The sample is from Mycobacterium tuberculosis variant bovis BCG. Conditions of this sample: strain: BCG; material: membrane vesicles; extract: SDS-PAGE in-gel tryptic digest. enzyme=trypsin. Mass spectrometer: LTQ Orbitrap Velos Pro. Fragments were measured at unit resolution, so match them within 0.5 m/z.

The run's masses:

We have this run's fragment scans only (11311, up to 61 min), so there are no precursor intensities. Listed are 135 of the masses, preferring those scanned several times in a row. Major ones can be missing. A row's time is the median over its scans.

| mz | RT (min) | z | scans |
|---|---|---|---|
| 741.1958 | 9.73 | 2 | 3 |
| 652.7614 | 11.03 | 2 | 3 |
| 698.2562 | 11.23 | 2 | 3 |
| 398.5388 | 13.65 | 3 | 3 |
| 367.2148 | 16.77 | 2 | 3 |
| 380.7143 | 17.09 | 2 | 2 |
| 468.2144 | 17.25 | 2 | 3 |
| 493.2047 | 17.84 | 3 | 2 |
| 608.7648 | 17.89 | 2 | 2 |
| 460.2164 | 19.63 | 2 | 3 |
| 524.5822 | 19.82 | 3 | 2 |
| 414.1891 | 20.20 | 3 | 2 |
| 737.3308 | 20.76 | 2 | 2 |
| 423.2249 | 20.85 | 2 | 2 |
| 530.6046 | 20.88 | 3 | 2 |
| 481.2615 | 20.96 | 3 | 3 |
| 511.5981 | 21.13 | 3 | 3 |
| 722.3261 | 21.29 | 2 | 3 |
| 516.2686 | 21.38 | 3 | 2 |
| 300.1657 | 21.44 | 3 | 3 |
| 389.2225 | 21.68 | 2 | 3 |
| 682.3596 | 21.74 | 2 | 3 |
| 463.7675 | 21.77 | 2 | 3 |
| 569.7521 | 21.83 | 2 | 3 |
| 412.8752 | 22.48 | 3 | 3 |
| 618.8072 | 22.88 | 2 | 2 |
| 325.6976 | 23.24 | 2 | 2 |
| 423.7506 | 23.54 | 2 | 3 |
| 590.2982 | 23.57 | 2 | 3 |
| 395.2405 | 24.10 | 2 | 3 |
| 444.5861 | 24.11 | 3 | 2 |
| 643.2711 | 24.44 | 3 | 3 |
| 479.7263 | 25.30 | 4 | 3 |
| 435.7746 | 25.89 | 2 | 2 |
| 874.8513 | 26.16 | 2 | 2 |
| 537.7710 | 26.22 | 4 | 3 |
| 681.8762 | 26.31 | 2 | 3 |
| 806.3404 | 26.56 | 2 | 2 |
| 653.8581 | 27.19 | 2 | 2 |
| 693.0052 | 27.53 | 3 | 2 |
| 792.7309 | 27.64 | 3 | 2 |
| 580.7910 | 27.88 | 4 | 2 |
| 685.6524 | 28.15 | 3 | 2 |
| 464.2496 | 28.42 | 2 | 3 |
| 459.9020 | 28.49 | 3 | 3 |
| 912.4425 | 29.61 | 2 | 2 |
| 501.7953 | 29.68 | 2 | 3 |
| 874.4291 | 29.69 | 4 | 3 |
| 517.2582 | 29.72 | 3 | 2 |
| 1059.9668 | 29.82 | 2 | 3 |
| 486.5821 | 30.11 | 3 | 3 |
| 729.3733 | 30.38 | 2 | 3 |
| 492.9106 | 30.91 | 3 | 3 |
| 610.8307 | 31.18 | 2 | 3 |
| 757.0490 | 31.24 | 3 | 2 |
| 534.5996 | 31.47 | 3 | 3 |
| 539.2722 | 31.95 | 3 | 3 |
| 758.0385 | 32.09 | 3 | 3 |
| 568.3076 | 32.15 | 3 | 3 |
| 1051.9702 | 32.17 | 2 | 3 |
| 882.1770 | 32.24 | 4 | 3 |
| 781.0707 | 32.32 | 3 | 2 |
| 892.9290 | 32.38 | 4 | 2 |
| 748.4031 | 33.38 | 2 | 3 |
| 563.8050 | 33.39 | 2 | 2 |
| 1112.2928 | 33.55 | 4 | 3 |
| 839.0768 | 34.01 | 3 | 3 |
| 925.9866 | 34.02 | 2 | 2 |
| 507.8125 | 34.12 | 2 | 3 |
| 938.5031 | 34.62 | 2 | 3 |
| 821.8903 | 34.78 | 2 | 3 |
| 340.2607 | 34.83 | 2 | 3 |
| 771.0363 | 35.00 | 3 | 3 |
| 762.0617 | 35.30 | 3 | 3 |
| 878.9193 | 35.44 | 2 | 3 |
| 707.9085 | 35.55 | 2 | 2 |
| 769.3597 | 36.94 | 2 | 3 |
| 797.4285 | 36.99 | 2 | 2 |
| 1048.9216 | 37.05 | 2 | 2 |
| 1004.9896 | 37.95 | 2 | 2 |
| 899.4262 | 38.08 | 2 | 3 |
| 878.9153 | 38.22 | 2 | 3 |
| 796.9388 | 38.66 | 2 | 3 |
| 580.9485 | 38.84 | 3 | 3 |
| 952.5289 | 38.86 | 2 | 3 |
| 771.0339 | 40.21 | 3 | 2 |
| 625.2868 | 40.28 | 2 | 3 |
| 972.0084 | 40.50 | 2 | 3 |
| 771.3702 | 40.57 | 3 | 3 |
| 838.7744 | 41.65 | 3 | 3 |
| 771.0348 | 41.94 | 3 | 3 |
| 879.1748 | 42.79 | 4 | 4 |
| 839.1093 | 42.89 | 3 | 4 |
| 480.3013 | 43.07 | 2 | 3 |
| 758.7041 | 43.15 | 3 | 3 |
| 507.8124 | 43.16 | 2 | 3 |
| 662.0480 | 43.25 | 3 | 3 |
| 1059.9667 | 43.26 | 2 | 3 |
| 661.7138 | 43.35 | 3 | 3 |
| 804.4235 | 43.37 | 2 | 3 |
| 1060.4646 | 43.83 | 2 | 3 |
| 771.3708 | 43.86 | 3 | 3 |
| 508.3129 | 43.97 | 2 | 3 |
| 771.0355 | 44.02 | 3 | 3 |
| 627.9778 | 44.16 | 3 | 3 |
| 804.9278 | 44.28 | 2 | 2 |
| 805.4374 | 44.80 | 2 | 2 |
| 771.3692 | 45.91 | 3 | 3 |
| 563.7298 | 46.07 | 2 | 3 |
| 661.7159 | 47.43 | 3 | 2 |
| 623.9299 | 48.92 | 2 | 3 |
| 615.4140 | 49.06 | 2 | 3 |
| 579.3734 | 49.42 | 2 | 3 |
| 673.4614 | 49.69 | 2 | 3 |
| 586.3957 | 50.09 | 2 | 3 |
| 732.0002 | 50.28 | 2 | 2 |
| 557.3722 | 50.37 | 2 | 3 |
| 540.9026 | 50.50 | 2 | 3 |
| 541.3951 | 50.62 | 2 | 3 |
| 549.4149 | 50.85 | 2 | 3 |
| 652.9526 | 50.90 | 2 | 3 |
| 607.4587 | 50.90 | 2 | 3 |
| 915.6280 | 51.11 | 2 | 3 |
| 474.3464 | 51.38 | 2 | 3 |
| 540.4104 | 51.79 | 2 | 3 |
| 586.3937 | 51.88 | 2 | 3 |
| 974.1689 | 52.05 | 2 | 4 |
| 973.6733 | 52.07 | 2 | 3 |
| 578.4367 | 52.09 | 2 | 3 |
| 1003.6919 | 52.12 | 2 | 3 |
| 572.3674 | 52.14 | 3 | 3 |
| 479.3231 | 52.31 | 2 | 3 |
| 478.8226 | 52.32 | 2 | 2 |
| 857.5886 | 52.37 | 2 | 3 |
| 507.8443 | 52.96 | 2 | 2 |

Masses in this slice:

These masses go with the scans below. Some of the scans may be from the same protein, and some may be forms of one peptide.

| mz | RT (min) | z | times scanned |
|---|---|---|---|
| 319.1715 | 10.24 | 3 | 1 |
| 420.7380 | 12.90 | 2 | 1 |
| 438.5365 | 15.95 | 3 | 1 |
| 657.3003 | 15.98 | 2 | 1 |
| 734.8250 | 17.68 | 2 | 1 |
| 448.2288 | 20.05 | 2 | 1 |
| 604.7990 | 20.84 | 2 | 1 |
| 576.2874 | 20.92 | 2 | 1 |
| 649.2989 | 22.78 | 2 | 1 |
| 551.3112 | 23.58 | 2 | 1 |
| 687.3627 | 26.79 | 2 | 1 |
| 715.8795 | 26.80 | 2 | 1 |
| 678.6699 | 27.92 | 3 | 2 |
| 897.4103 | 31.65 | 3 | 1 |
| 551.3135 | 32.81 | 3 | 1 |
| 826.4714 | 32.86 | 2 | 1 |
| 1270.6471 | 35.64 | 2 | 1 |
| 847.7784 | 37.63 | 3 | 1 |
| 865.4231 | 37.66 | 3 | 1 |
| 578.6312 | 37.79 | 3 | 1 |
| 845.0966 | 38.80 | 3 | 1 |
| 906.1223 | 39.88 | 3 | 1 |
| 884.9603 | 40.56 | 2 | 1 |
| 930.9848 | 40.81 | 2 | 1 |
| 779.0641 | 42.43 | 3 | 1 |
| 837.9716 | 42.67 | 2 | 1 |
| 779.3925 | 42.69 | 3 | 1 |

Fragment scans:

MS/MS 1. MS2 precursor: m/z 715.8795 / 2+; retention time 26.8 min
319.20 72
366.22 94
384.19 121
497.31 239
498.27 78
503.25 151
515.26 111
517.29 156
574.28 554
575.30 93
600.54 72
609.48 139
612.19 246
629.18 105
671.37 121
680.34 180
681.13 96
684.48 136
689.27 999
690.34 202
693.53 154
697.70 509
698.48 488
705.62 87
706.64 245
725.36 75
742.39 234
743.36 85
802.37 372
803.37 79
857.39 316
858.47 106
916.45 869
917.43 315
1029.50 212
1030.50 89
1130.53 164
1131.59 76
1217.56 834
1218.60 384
Ions assigned: y(3) 319.20, b(4)-H2O 384.19, b(5)-H2O 497.31, b(5)-H2O iso1 498.27, b(5) 515.26, y(5) 517.29, y(6) 574.28, y(6) iso1 575.30, y(12)-H2O++ 600.54, y(12)++ 609.48, b(6)-NH3 612.19, b(6) 629.18, y(7)-H2O 671.37, y(7) 689.27, y(7) iso1 690.34, p-H2O++ 706.64, b(7)-NH3 725.36, b(7) 742.39, b(7) iso1 743.36, y(8) 802.37, y(8) iso1 803.37, b(8) 857.39, b(8) iso1 858.47, y(9) 916.45, y(9) iso1 917.43, y(10) 1029.50, y(10) iso1 1030.50, y(11) 1130.53, y(11) iso1 1131.59, y(12) 1217.56, y(12) iso1 1218.60
Sequences that fit:
#1 [Carbamidomethyl]-GVSTLNLDGPTTAK	0.45

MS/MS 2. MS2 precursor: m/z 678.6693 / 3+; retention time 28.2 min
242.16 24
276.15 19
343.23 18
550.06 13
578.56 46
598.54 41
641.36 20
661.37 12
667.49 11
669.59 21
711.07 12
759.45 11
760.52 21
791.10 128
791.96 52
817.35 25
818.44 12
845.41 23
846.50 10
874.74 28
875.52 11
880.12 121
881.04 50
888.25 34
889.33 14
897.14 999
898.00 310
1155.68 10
Ions assigned: y(6) 791.10, y(6) iso1 791.96, y(15)++ 874.74
Sequences that fit:
#1 GGGIDIVAIHN[Deamidated]HGFDEQPR isolated at M+1	0.35
#2 GGGIDIVAIHNHGFDEQPR isolated at M+2	0.30
#3 GGGIDIVAIHNHGFDEQ[Deamidated]PR isolated at M+1	0.15

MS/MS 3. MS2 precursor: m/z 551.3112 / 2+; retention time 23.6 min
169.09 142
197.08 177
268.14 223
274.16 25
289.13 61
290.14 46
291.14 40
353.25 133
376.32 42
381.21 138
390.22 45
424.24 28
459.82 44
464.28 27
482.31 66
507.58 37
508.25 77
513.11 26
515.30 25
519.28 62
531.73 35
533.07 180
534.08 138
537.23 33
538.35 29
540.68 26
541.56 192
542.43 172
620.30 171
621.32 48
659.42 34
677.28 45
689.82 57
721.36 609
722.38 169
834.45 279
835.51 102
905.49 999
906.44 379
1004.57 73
Ions assigned: a(2) 169.09, b(2) 197.08, b(3) 268.14, a(4) 353.25, b(4) 381.21, y(4) 390.22, b(5)-H2O 464.28, b(5) 482.31, y(5) 519.28, y(6) 620.30, y(6) iso1 621.32, y(7) 721.36, y(7) iso1 722.38, y(8) 834.45, y(8) iso1 835.51, y(9) 905.49, y(9) iso1 906.44, y(10) 1004.57
Sequences that fit:
#1 PVAITTESVGK	0.98

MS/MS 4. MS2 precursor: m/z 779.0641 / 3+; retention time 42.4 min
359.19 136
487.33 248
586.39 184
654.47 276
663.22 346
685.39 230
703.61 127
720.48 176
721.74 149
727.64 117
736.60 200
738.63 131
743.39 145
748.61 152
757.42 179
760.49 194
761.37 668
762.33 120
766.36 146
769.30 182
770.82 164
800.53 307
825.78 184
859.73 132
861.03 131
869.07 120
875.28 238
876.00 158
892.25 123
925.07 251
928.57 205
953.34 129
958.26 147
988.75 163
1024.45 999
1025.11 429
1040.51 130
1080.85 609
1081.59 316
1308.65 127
Ions assigned: y(3) 359.19, y(4) 487.33, y(5) 586.39, y(6) 685.39, a(8) 761.37, y(7) 800.53, b(16)++ 825.78, b(18)++ 925.07, y(8) 928.57, b(20)++ 1024.45, y(19)++ 1040.51, b(21)++ 1080.85, b(13) 1308.65
Sequences that fit:
#1 AAIN[Deamidated]GDFVM[Oxidation]TAAEVQDVVQALR	0.85

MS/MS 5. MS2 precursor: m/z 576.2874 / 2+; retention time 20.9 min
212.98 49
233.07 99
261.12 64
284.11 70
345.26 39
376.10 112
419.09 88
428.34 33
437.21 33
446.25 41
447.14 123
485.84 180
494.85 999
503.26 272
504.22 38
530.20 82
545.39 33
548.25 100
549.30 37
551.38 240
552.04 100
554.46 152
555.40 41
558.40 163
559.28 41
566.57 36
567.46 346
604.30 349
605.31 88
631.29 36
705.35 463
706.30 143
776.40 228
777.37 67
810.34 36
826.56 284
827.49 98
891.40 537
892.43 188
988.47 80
Ions assigned: a(2) 233.07, b(2) 261.12, y(3) 345.26, b(3) 376.10, a(4) 419.09, y(4)-H2O 428.34, y(9)-H2O++ 437.21, y(4) 446.25, b(4) 447.14, y(10)-H2O++ 485.84, y(10)++ 494.85, y(5) 503.26, y(5) iso1 504.22, b(5)-H2O 530.20, b(5) 548.25, b(5) iso1 549.30, p-H2O++ 567.46, y(6) 604.30, y(6) iso1 605.31, b(6)-H2O 631.29, y(7) 705.35, b(7) 706.30, y(8) 776.40, y(8) iso1 777.37, y(9) 891.40, y(9) iso1 892.43, y(10) 988.47
Sequences that fit:
#1 YPDATTGTAVR	0.99

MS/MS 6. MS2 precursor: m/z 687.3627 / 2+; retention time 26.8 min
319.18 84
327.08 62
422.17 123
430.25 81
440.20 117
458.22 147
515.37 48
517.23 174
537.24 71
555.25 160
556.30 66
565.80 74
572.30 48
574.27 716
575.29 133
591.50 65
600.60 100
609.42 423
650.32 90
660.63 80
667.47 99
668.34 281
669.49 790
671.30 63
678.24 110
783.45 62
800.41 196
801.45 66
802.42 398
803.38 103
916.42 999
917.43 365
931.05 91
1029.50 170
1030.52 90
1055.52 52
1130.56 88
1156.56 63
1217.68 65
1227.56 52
Ions assigned: y(3) 319.18, b(4)-H2O 327.08, a(5) 430.25, b(5)-H2O 440.20, b(5) 458.22, y(10)++ 515.37, y(5) 517.23, b(6)-NH3 555.25, y(11)++ 565.80, b(6) 572.30, y(6) 574.27, y(6) iso1 575.29, y(12)++ 609.42, b(7)-H2O 667.47, b(7)-NH3 668.34, y(7)-H2O 671.30, p-H2O++ 678.24, b(8)-NH3 783.45, b(8) 800.41, b(8) iso1 801.45, y(8) 802.42, y(8) iso1 803.38, y(9) 916.42, y(9) iso1 917.43, y(10) 1029.50, y(10) iso1 1030.52, b(11) 1055.52, y(11) 1130.56, b(12) 1156.56, y(12) 1217.68, b(13) 1227.56
Sequences that fit:
#1 GVSTLNLDGPTTAK	0.99

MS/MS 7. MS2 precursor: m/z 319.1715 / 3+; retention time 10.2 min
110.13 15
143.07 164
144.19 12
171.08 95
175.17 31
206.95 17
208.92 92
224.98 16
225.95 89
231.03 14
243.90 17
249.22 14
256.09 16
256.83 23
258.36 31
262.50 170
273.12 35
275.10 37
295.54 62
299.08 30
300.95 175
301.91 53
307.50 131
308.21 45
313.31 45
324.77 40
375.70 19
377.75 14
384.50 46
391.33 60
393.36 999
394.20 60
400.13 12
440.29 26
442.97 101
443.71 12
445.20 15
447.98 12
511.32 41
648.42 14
Ions assigned: a(2) 143.07, b(2) 171.08, y(1) 175.17, y(6)+++ 262.50, b(3) 308.21, y(5)++ 324.77, b(7)++ 391.33, y(6)++ 393.36, y(3) 440.29, y(7)++ 442.97, y(4) 511.32, y(5) 648.42
Sequences that fit:
#1 AVHHAQHR	0.99

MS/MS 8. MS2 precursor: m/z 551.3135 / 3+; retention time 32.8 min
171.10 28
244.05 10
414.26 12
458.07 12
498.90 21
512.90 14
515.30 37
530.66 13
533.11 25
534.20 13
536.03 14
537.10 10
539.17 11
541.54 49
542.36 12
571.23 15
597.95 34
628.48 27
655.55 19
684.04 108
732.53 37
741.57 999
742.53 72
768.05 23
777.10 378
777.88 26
Ions assigned: b(2) 171.10, y(5) 515.30, y(10)++ 541.54, y(11)++ 597.95, y(6) 628.48, y(13)++ 684.04, y(14)-H2O++ 732.53, y(7) or y(14)++ 741.57, y(15)-H2O++ 768.05, y(15)++ 777.10
Sequences that fit:
#1 VADGDIPKDILTGIPK	0.99

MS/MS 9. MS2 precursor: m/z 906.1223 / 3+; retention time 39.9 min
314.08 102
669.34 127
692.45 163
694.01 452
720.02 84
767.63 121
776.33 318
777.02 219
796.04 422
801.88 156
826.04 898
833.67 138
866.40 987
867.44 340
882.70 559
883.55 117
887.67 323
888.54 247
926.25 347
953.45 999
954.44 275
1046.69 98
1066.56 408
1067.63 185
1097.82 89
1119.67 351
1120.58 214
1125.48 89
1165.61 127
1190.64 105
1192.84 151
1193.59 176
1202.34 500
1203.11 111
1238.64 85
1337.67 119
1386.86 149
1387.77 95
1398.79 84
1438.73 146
Ions assigned: b(15)++ 720.02, b(16)-H2O++ 767.63, b(16)++ 776.33, b(17)++ 826.04, y(7) 866.40, y(7) iso1 867.44, b(18)++ 882.70, b(19)++ 926.25, y(8) 953.45, y(8) iso1 954.44, y(20)++ 1046.69, y(9) 1066.56, y(9) iso1 1067.63, b(22)-H2O++ 1097.82, y(10) 1165.61, y(23)++ 1202.34, b(15) 1438.73
Sequences that fit:
#1 TVIPVDPAGDGGLMDIVLSPTYSQDR	0.90

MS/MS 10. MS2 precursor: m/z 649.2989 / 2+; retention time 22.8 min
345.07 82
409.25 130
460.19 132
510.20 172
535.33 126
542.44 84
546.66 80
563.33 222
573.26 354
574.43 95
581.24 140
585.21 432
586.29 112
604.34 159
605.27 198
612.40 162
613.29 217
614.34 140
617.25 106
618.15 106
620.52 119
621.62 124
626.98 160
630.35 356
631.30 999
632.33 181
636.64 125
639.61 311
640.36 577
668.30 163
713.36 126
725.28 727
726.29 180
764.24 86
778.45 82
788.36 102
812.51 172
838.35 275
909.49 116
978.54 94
Ions assigned: y(3) 409.25, b(4) 460.19, y(4) 510.20, y(10)++ 535.33, b(5) 573.26, b(5) iso1 574.43, y(5) 581.24, b(6) 630.35, p-H2O++ 640.36, y(6) 668.30, y(7) 725.28, y(7) iso1 726.29, b(8) 788.36, y(8) 838.35, y(9) 909.49
Sequences that fit:
#1 LDC[Carbamidomethyl]ALGSATSM[Oxidation]R	0.99

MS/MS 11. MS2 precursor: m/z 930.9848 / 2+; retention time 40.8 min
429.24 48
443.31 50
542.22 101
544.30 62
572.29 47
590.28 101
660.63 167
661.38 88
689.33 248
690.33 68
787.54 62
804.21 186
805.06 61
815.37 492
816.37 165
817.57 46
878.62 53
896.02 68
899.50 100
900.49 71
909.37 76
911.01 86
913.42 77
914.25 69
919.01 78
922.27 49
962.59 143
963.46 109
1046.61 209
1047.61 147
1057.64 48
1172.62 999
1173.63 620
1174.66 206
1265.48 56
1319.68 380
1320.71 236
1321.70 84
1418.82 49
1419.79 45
Ions assigned: b(4) 443.31, b(5) 542.22, y(6)-H2O 572.29, y(6) 590.28, y(12)++ 660.63, b(6) 689.33, b(6) iso1 690.33, y(8) 815.37, y(8) iso1 816.37, b(8) 899.50, b(8) iso1 900.49, y(9) 962.59, y(9) iso1 963.46, b(9) 1046.61, b(9) iso1 1047.61, y(10)-H2O 1057.64, y(11) 1172.62, y(11) iso1 1173.63, y(12) 1319.68, y(12) iso1 1320.71, y(13) 1418.82, y(13) iso1 1419.79
Sequences that fit:
#1 LDDVVFPLFPQGGGFPR	0.90

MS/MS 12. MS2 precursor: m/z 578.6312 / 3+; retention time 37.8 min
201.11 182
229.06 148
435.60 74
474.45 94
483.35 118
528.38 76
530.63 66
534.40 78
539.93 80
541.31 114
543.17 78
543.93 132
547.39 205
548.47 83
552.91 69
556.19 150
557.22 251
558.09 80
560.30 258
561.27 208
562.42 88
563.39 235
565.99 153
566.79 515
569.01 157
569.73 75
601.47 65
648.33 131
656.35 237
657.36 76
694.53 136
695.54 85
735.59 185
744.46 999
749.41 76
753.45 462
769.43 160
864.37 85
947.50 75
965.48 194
Ions assigned: a(2) 201.11, b(2) 229.06, b(8)++ 435.60, y(9)-H2O++ 474.45, y(9)++ 483.35, y(10)++ 539.93, b(10)++ 543.93, y(5) 547.39, y(5) iso1 548.47, b(5) 557.22, b(5) iso1 558.09, y(6) 648.33, b(6) 656.35, b(6) iso1 657.36, b(13)++ 694.53, y(7) 749.41, y(14)++ 753.45, b(7) 769.43, y(8) 864.37, y(9)-H2O 947.50, y(9) 965.48
Sequences that fit:
#1 DIAEQVITDTTEAVTK	0.99

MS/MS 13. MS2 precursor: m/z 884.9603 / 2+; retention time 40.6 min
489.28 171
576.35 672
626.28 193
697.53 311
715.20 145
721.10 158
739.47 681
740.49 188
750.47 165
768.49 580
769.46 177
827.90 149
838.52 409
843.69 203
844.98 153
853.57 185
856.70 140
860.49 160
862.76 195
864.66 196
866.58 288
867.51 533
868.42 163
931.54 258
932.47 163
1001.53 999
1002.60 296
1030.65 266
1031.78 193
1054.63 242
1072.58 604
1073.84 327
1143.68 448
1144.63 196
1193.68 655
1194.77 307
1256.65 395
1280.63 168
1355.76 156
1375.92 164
Ions assigned: y(4) 489.28, y(5) 576.35, b(7) 626.28, b(8) 697.53, y(6) 739.47, y(6) iso1 740.49, b(9)-H2O 750.47, b(9) 768.49, b(9) iso1 769.46, y(7) 838.52, b(10) 931.54, b(10) iso1 932.47, y(8) 1001.53, y(8) iso1 1002.60, b(11) 1030.65, b(11) iso1 1031.78, y(9)-H2O 1054.63, y(9) 1072.58, y(10) 1143.68, y(10) iso1 1144.63, b(12) 1193.68, b(12) iso1 1194.77, y(11) 1256.65, b(13) 1280.63, y(12) 1355.76
Sequences that fit:
#1 DVGAAVLAAYVYSLDNK	0.99

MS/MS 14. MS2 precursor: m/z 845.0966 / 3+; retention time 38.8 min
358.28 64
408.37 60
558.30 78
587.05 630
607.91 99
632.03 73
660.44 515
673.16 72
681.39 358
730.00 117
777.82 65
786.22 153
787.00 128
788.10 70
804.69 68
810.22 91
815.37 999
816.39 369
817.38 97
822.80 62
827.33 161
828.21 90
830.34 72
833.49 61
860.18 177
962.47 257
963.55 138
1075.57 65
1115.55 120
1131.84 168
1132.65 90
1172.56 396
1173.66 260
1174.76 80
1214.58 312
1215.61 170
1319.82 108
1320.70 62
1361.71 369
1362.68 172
Relative to scan 11, this peptide measures about 672.31 Da heavier. The peaks in common include that scan's y(8), y(9), y(11), y(12) and y(12)++. Moved by the same mass: scan 11's b(4) to 1115.55 (b(11) here), b(5) to 1214.58 (b(12) here), b(6) to 1361.71 (b(13) here).
Ions assigned: y(8)++ 408.37, b(11)++ 558.30, y(11)++ 587.05, b(12)++ 607.91, y(12)++ 660.44, b(7) 673.16, b(13)++ 681.39, b(14)++ 730.00, b(15)++ or b(8) 786.22, y(8) 815.37, y(8) iso1 816.39, b(16)++ 860.18, y(9) 962.47, y(9) iso1 963.55, y(10) 1075.57, b(11) 1115.55, b(22)++ 1131.84, y(11) 1172.56, y(11) iso1 1173.66, b(12) 1214.58, b(12) iso1 1215.61, y(12) 1319.82, y(12) iso1 1320.70, b(13) 1361.71, b(13) iso1 1362.68
Sequences that fit:
#1 TAGDAEKLDDVVFPLFPQGGGFPR	0.90

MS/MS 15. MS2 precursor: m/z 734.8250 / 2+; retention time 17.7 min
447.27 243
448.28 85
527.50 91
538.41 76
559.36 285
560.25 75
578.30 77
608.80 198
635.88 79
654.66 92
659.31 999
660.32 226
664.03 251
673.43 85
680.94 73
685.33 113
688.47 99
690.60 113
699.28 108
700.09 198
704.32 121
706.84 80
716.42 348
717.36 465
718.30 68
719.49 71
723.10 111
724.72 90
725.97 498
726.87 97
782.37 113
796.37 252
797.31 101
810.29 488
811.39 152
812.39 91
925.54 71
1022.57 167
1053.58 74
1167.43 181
Ions assigned: y(4) 447.27, y(4) iso1 448.28, y(9)++ 527.50, y(6) 659.31, y(6) iso1 660.32, y(12)++ 664.03, b(7) 673.43, y(13)++ 699.28, p-H2O++ 725.97, a(8) 782.37, y(7) 796.37, y(7) iso1 797.31, b(8) 810.29, b(8) iso1 811.39, y(9) 1053.58
Sequences that fit:
#1 AAGTDEQHPDSQGR	0.90

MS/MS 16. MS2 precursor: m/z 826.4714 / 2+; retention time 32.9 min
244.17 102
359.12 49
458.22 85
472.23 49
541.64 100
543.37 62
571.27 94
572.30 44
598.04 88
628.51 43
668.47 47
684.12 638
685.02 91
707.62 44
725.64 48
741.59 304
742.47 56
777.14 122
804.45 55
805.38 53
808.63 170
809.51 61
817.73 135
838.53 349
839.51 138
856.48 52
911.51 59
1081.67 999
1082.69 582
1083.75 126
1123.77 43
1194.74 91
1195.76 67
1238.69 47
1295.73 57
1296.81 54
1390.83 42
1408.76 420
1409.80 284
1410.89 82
The same neutral mass as scan 8, at another charge and at about the same time. Shared peaks include scan 8's y(6), y(10)++, y(11)++, y(13)++ and y(15)++.
Ions assigned: y(2) 244.17, b(5) 458.22, y(10)++ 541.64, a(6) 543.37, b(6) 571.27, b(6) iso1 572.30, y(11)++ 598.04, y(6) 628.51, b(7) 668.47, y(13)++ 684.12, y(7) or y(14)++ 741.59, y(15)++ 777.14, p-H2O++ 817.73, y(8)-H2O 838.53, y(8) 856.48, b(9) 911.51, y(10) 1081.67, y(10) iso1 1082.69, y(11) 1194.74, y(11) iso1 1195.76, b(12) 1238.69, b(13) 1295.73, b(13) iso1 1296.81, b(14)-H2O 1390.83, b(14) 1408.76, b(14) iso1 1409.80
Sequences that fit:
#1 VADGDIPKDILTGIPK	0.99

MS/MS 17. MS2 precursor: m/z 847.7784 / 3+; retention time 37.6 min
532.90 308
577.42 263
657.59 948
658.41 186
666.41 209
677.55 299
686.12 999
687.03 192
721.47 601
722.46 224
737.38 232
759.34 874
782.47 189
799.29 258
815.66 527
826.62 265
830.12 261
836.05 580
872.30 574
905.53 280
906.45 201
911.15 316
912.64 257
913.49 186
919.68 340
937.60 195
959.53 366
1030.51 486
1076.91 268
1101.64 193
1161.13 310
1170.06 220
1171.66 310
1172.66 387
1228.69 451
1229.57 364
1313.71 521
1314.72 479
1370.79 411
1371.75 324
Ions assigned: y(13)++ 657.59, y(14)++ 686.12, y(7) or y(15)++ 721.47, b(7)-NH3 782.47, y(17)++ 815.66, y(18)++ 872.30, y(9) 905.53, y(9) iso1 906.45, b(18)++ 911.15, b(8) 912.64, b(8) iso1 913.49, b(21)++ 1076.91, y(11) 1101.64, b(23)++ 1170.06, b(11) 1171.66, b(12) 1228.69, b(12) iso1 1229.57, y(13) 1313.71, y(13) iso1 1314.72, y(14) 1370.79, y(14) iso1 1371.75
Sequences that fit:
#1 QLNMAQIITSAGPDPVAITTESVGK	0.90

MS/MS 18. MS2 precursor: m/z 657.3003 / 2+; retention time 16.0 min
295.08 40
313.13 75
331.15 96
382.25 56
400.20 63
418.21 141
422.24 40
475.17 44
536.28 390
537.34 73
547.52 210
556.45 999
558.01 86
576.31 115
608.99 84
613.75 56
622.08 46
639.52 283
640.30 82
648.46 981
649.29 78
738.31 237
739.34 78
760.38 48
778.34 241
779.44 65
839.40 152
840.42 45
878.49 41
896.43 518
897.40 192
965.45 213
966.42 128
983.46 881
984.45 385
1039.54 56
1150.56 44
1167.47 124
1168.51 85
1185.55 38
Ions assigned: b(3)-H2O 313.13, b(3) 331.15, b(4)-H2O 400.20, b(4) 418.21, y(3) 422.24, b(5) 475.17, y(4) 536.28, y(4) iso1 537.34, y(10)-H2O++ 547.52, y(10)++ 556.45, b(6) 576.31, y(11)++ 613.75, p-H2O++ 648.46, y(6) 738.31, y(6) iso1 739.34, b(8)-H2O 760.38, b(8) 778.34, b(8) iso1 779.44, y(7) 839.40, y(7) iso1 840.42, y(8)-H2O 878.49, y(8) 896.43, y(8) iso1 897.40, y(9)-H2O 965.45, y(9) 983.46, y(9) iso1 984.45, b(10) 1039.54, b(11)-NH3 1150.56, b(11) 1167.47, b(11) iso1 1168.51
Sequences that fit:
#1 SDKSGTSDNFQK	0.99

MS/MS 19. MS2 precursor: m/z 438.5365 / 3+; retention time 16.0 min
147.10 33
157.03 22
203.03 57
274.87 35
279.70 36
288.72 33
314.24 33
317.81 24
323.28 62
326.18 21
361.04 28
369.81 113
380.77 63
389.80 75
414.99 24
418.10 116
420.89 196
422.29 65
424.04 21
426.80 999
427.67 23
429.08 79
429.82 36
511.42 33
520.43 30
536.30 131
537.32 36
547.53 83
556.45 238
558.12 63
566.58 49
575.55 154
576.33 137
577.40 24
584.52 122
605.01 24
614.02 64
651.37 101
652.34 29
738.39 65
Same neutral mass as scan 18, at another charge and at about the same time. Recurring here: scan 18's b(4), y(3), y(4), y(6), y(10)++ and y(11)++.
Ions assigned: y(1) 147.10, b(2) 203.03, b(6)++ 288.72, b(3)-NH3 314.24, y(5)++ 326.18, y(6)++ 369.81, b(8)++ 389.80, b(4) 418.10, y(3) 422.29, b(10)++ 520.43, y(4) 536.30, y(4) iso1 537.32, y(10)-H2O++ 547.53, y(10)++ 556.45, b(11)-H2O++ 575.55, b(11)++ 584.52, y(11)++ 614.02, y(5) 651.37, y(5) iso1 652.34, y(6) 738.39
Sequences that fit:
#1 SDKSGTSDNFQK	0.99

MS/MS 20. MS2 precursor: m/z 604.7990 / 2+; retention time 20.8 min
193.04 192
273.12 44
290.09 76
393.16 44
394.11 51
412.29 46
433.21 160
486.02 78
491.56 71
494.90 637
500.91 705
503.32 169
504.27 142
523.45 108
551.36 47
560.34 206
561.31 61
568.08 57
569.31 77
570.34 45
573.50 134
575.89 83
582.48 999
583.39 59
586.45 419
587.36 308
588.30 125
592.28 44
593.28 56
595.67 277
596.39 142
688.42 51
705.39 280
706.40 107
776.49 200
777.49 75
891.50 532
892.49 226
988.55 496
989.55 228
Against scan 5, the neutral mass is about 57.02 Da heavier. The peaks in common include scan 5's y(5), y(7), y(8), y(9), y(10) and y(10)++. Shifted by that mass: scan 5's b(3) to 433.21, b(4) to 504.27.
Ions assigned: a(1) 193.04, a(2) 290.09, b(3) 433.21, y(10)++ 494.90, y(5) 503.32, b(4) 504.27, p-H2O++ 595.67, y(7) 705.39, y(8) 776.49, y(8) iso1 777.49, y(9) 891.50, y(9) iso1 892.49, y(10) 988.55, y(10) iso1 989.55
Sequences that fit:
#1 [Carbamidomethyl]-YPDATTGTAVR	0.85

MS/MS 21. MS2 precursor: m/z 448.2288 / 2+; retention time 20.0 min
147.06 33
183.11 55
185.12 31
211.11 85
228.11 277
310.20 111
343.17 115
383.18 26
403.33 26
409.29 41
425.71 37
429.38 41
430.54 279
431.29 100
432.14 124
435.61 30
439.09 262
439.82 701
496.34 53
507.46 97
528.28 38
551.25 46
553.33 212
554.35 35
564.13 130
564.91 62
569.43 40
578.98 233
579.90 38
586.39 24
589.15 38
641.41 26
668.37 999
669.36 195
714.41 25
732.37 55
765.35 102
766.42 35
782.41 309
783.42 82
Ions assigned: y(1) 147.06, b(2)-NH3 211.11, b(2) 228.11, y(2) 310.20, b(3) 343.17, b(4)-NH3 383.18, y(3) 409.29, p-H2O++ 439.09, y(4) 496.34, y(5) 553.33, y(5) iso1 554.35, b(6)-NH3 569.43, b(6) 586.39, y(6) 668.37, y(6) iso1 669.36, b(7)-NH3 732.37, y(7)-NH3 765.35, y(7)-NH3 iso1 766.42, y(7) 782.41, y(7) iso1 783.42
Sequences that fit:
#1 LNDGSVYK	0.99

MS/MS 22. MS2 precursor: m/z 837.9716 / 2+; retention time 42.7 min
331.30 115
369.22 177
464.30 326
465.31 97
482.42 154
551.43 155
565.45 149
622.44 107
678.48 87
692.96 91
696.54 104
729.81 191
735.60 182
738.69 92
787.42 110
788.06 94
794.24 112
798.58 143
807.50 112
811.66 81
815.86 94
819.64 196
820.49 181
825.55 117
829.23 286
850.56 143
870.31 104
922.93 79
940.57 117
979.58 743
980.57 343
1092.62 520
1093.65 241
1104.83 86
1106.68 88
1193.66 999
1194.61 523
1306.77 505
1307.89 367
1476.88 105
Ions assigned: y(3) 331.30, b(4) 369.22, b(5)-H2O 464.30, b(5)-H2O iso1 465.31, b(5) 482.42, y(5) 551.43, b(6)-H2O 565.45, y(6) 622.44, b(7)-H2O 678.48, b(7) 696.54, y(7) 735.60, y(15)++ 787.42, b(8)-H2O 807.50, b(8) 825.55, p-H2O++ 829.23, y(8) 850.56, b(9) 940.57, y(9) 979.58, y(9) iso1 980.57, y(10) 1092.62, y(10) iso1 1093.65, b(11)-H2O 1106.68, y(11) 1193.66, y(11) iso1 1194.61, y(12) 1306.77, y(12) iso1 1307.89, y(14) 1476.88
Sequences that fit:
#1 TPGLLTIEDLAGYLAK	0.99

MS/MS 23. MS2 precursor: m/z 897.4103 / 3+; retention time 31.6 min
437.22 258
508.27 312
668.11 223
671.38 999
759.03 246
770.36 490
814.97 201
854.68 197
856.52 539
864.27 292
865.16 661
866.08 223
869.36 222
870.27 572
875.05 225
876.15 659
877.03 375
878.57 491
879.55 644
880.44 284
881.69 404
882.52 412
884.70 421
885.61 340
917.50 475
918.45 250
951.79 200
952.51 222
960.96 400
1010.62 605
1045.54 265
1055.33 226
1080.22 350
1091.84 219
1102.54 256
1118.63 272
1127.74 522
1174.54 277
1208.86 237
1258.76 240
Ions assigned: y(3) or b(3) 437.22, y(4) 508.27, y(5) 671.38, b(14)++ 759.03, y(6) 770.36, b(8) 856.52, y(14)++ 882.52, y(7) 917.50, y(7) iso1 918.45, b(17)++ 960.96, b(18)++ 1010.62, y(8) 1045.54, b(10) 1055.33, b(19)++ 1091.84, b(20)-H2O++ or y(20)-H2O++ 1118.63, y(20)++ or b(20)++ 1127.74, y(9) 1174.54, b(21)++ 1208.86, b(22)++ 1258.76
Sequences that fit:
#1 [Carbamidomethyl]-ELHSSGSTAQENAM[Oxidation]EQFVYAYVR	0.40
#2 ELH[Carbamidomethyl]SSGSTAQENAM[Oxidation]EQFVYAYVR	0.20

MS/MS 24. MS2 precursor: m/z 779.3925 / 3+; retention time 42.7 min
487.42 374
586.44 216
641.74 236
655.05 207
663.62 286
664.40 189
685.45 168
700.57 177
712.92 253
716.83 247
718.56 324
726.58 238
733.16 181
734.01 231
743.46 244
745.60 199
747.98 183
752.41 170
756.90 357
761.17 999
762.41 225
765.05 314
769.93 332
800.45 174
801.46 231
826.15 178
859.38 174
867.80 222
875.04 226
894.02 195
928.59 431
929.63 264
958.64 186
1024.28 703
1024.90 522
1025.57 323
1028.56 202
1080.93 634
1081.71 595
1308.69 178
Ions assigned: y(4) 487.42, y(5) 586.44, b(13)++ 655.05, y(6) 685.45, y(13)++ 700.57, y(7) 800.45, b(16)++ 826.15, y(8) 928.59, y(8) iso1 929.63, b(20)++ 1024.28, b(21)++ 1080.93, b(13) 1308.69
Sequences that fit:
#1 AAIN[Deamidated]GDFVM[Oxidation]TAAEVQDVVQALR isolated at M+1	0.85

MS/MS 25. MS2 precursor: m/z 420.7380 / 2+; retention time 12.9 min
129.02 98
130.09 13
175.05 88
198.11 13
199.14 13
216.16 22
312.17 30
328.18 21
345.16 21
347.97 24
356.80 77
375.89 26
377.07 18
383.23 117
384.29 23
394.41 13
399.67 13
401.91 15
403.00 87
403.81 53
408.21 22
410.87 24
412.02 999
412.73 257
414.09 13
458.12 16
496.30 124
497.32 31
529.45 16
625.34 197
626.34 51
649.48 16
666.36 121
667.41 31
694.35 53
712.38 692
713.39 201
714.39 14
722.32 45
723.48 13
Ions assigned: -
Sequences that fit: none found

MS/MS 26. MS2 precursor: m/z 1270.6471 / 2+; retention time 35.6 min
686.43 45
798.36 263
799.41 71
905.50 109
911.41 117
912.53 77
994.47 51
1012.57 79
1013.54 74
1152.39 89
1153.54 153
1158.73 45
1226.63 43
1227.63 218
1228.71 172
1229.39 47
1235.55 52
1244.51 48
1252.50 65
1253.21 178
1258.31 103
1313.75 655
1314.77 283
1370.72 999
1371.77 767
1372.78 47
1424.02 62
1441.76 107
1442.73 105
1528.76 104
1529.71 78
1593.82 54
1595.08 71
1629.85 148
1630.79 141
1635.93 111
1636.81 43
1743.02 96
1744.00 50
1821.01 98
Compared with scan 17, this peptide measures about 1.03 Da lighter. Recurring here: that scan's y(9), y(13) and y(14).
Ions assigned: b(7) 798.36, b(7) iso1 799.41, y(9) 905.50, b(8) 911.41, b(8) iso1 912.53, b(9)-H2O 994.47, b(9) 1012.57, b(11)-NH3 1153.54, y(23)++ 1158.73, b(12) 1227.63, b(12) iso1 1228.71, y(13) 1313.75, y(13) iso1 1314.77, y(14) 1370.72, y(14) iso1 1371.77, y(15) 1441.76, y(15) iso1 1442.73, y(16) 1528.76, y(16) iso1 1529.71, y(17) 1629.85, y(17) iso1 1630.79, b(16) 1635.93, b(16) iso1 1636.81, y(18) 1743.02, y(18) iso1 1744.00
Sequences that fit:
#1 [Gln->pyro-Glu]-QLNM[Oxidation]AQIITSAGPDPVAITTESVGK	0.90

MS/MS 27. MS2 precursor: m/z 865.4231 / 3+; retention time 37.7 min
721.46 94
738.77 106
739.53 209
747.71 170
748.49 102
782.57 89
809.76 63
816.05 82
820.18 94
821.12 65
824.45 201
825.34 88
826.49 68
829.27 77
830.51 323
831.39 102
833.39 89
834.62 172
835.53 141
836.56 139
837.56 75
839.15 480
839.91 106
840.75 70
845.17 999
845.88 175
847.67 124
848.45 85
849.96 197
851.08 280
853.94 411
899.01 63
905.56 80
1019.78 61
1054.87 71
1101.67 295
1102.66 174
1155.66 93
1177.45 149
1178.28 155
Ions assigned: y(7) 721.46, b(14)++ or y(15)++ 747.71, y(8) 834.62, b(16)++ 845.17, y(9) 905.56, y(21)++ 1054.87, y(11) 1101.67, y(11) iso1 1102.66, y(23)++ 1177.45
Sequences that fit:
#1 QLNMAQIITSAGPDPVAITTESVGK and an iron(III) ion in place of three protons (+52.911 Da), position not fixed by the fragments	0.40

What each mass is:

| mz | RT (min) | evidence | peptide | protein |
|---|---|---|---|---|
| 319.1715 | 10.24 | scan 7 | AVHHAQHR | fadE8 |
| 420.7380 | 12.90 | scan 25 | unlabelled | - |
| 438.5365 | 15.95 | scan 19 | SDKSGTSDNFQK | pstS2 |
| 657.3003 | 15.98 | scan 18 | SDKSGTSDNFQK | pstS2 |
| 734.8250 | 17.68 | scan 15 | AAGTDEQHPDSQGR | mraZ |
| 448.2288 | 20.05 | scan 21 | LNDGSVYK | DUF1259 domain-containing protein (A0AB73YJA9) |
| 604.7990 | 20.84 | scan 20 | [Carbamidomethyl]-YPDATTGTAVR | pstS2 |
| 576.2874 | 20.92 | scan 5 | YPDATTGTAVR | pstS2 |
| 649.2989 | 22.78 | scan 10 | LDC[Carbamidomethyl]ALGSATSM[Oxidation]R | fadE8 |
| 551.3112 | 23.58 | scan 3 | PVAITTESVGK | pstS2 |
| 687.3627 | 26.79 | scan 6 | GVSTLNLDGPTTAK | pstS2 |
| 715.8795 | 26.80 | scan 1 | [Carbamidomethyl]-GVSTLNLDGPTTAK (only a guess) | pstS2, if the peptide is right |
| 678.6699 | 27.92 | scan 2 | GGGIDIVAIHN[Deamidated]HGFDEQPR isolated at M+1 (only a guess) | DUF1259 domain-containing protein (A0AB73YJA9), if the peptide is right |
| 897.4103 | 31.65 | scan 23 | [Carbamidomethyl]-ELHSSGSTAQENAM[Oxidation]EQFVYAYVR (only a guess) | pstS2, if the peptide is right |
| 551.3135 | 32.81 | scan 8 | VADGDIPKDILTGIPK | yliI |
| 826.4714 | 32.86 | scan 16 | VADGDIPKDILTGIPK | yliI |
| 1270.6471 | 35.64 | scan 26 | [Gln->pyro-Glu]-QLNM[Oxidation]AQIITSAGPDPVAITTESVGK | pstS2 |
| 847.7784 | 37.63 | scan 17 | QLNMAQIITSAGPDPVAITTESVGK | pstS2 |
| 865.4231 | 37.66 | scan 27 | QLNMAQIITSAGPDPVAITTESVGK + an iron(III) ion in place of three protons (+52.911 Da) (site open) (only a guess) | pstS2, if the peptide is right |
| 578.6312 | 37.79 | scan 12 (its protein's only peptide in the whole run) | DIAEQVITDTTEAVTK | histidine kinase (A0ABD4Q6G7) (rests on one peptide) |
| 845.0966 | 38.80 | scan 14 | TAGDAEKLDDVVFPLFPQGGGFPR | yliI |
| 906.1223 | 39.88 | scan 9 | TVIPVDPAGDGGLMDIVLSPTYSQDR | yliI |
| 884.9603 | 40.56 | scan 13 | DVGAAVLAAYVYSLDNK | Membrane protein (A0A2I7WD40) |
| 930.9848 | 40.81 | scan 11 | LDDVVFPLFPQGGGFPR | yliI |
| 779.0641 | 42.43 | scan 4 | AAIN[Deamidated]GDFVM[Oxidation]TAAEVQDVVQALR | DUF1259 domain-containing protein (A0AB73YJA9) |
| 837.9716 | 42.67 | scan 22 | TPGLLTIEDLAGYLAK | ggtB |
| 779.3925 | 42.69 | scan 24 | AAIN[Deamidated]GDFVM[Oxidation]TAAEVQDVVQALR isolated at M+1 | DUF1259 domain-containing protein (A0AB73YJA9) |

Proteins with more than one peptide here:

- Scans 3, 5, 6, 17, 18, 19, 20 and 26: 5 peptides of Phosphate-binding protein PstS 2 (pstS2, P9WGT9). These scans cover residues 141-154, 188-199, 254-278 and 322-332 of its 370 residues. Scans 1, 23 and 27 may belong here too.
- Scans 4, 21 and 24: 2 peptides of DUF1259 domain-containing protein (DSJ38_03410, A0AB73YJA9). These scans cover residues 63-70 and 247-268 of its 316 residues. Scan 2 may belong here too.
- Scans 7 and 10: 2 peptides of Acyl-CoA dehydrogenase (fadE8, A0A655AFW7). These scans cover residues 295-306 and 312-319 of its 542 residues.
- Scans 8, 9, 11, 14 and 16: 4 peptides of Soluble aldose sugar dehydrogenase YliI (yliI, A0A0E8P0L8). These scans cover residues 163-188, 205-220 and 395-418 of its 424 residues.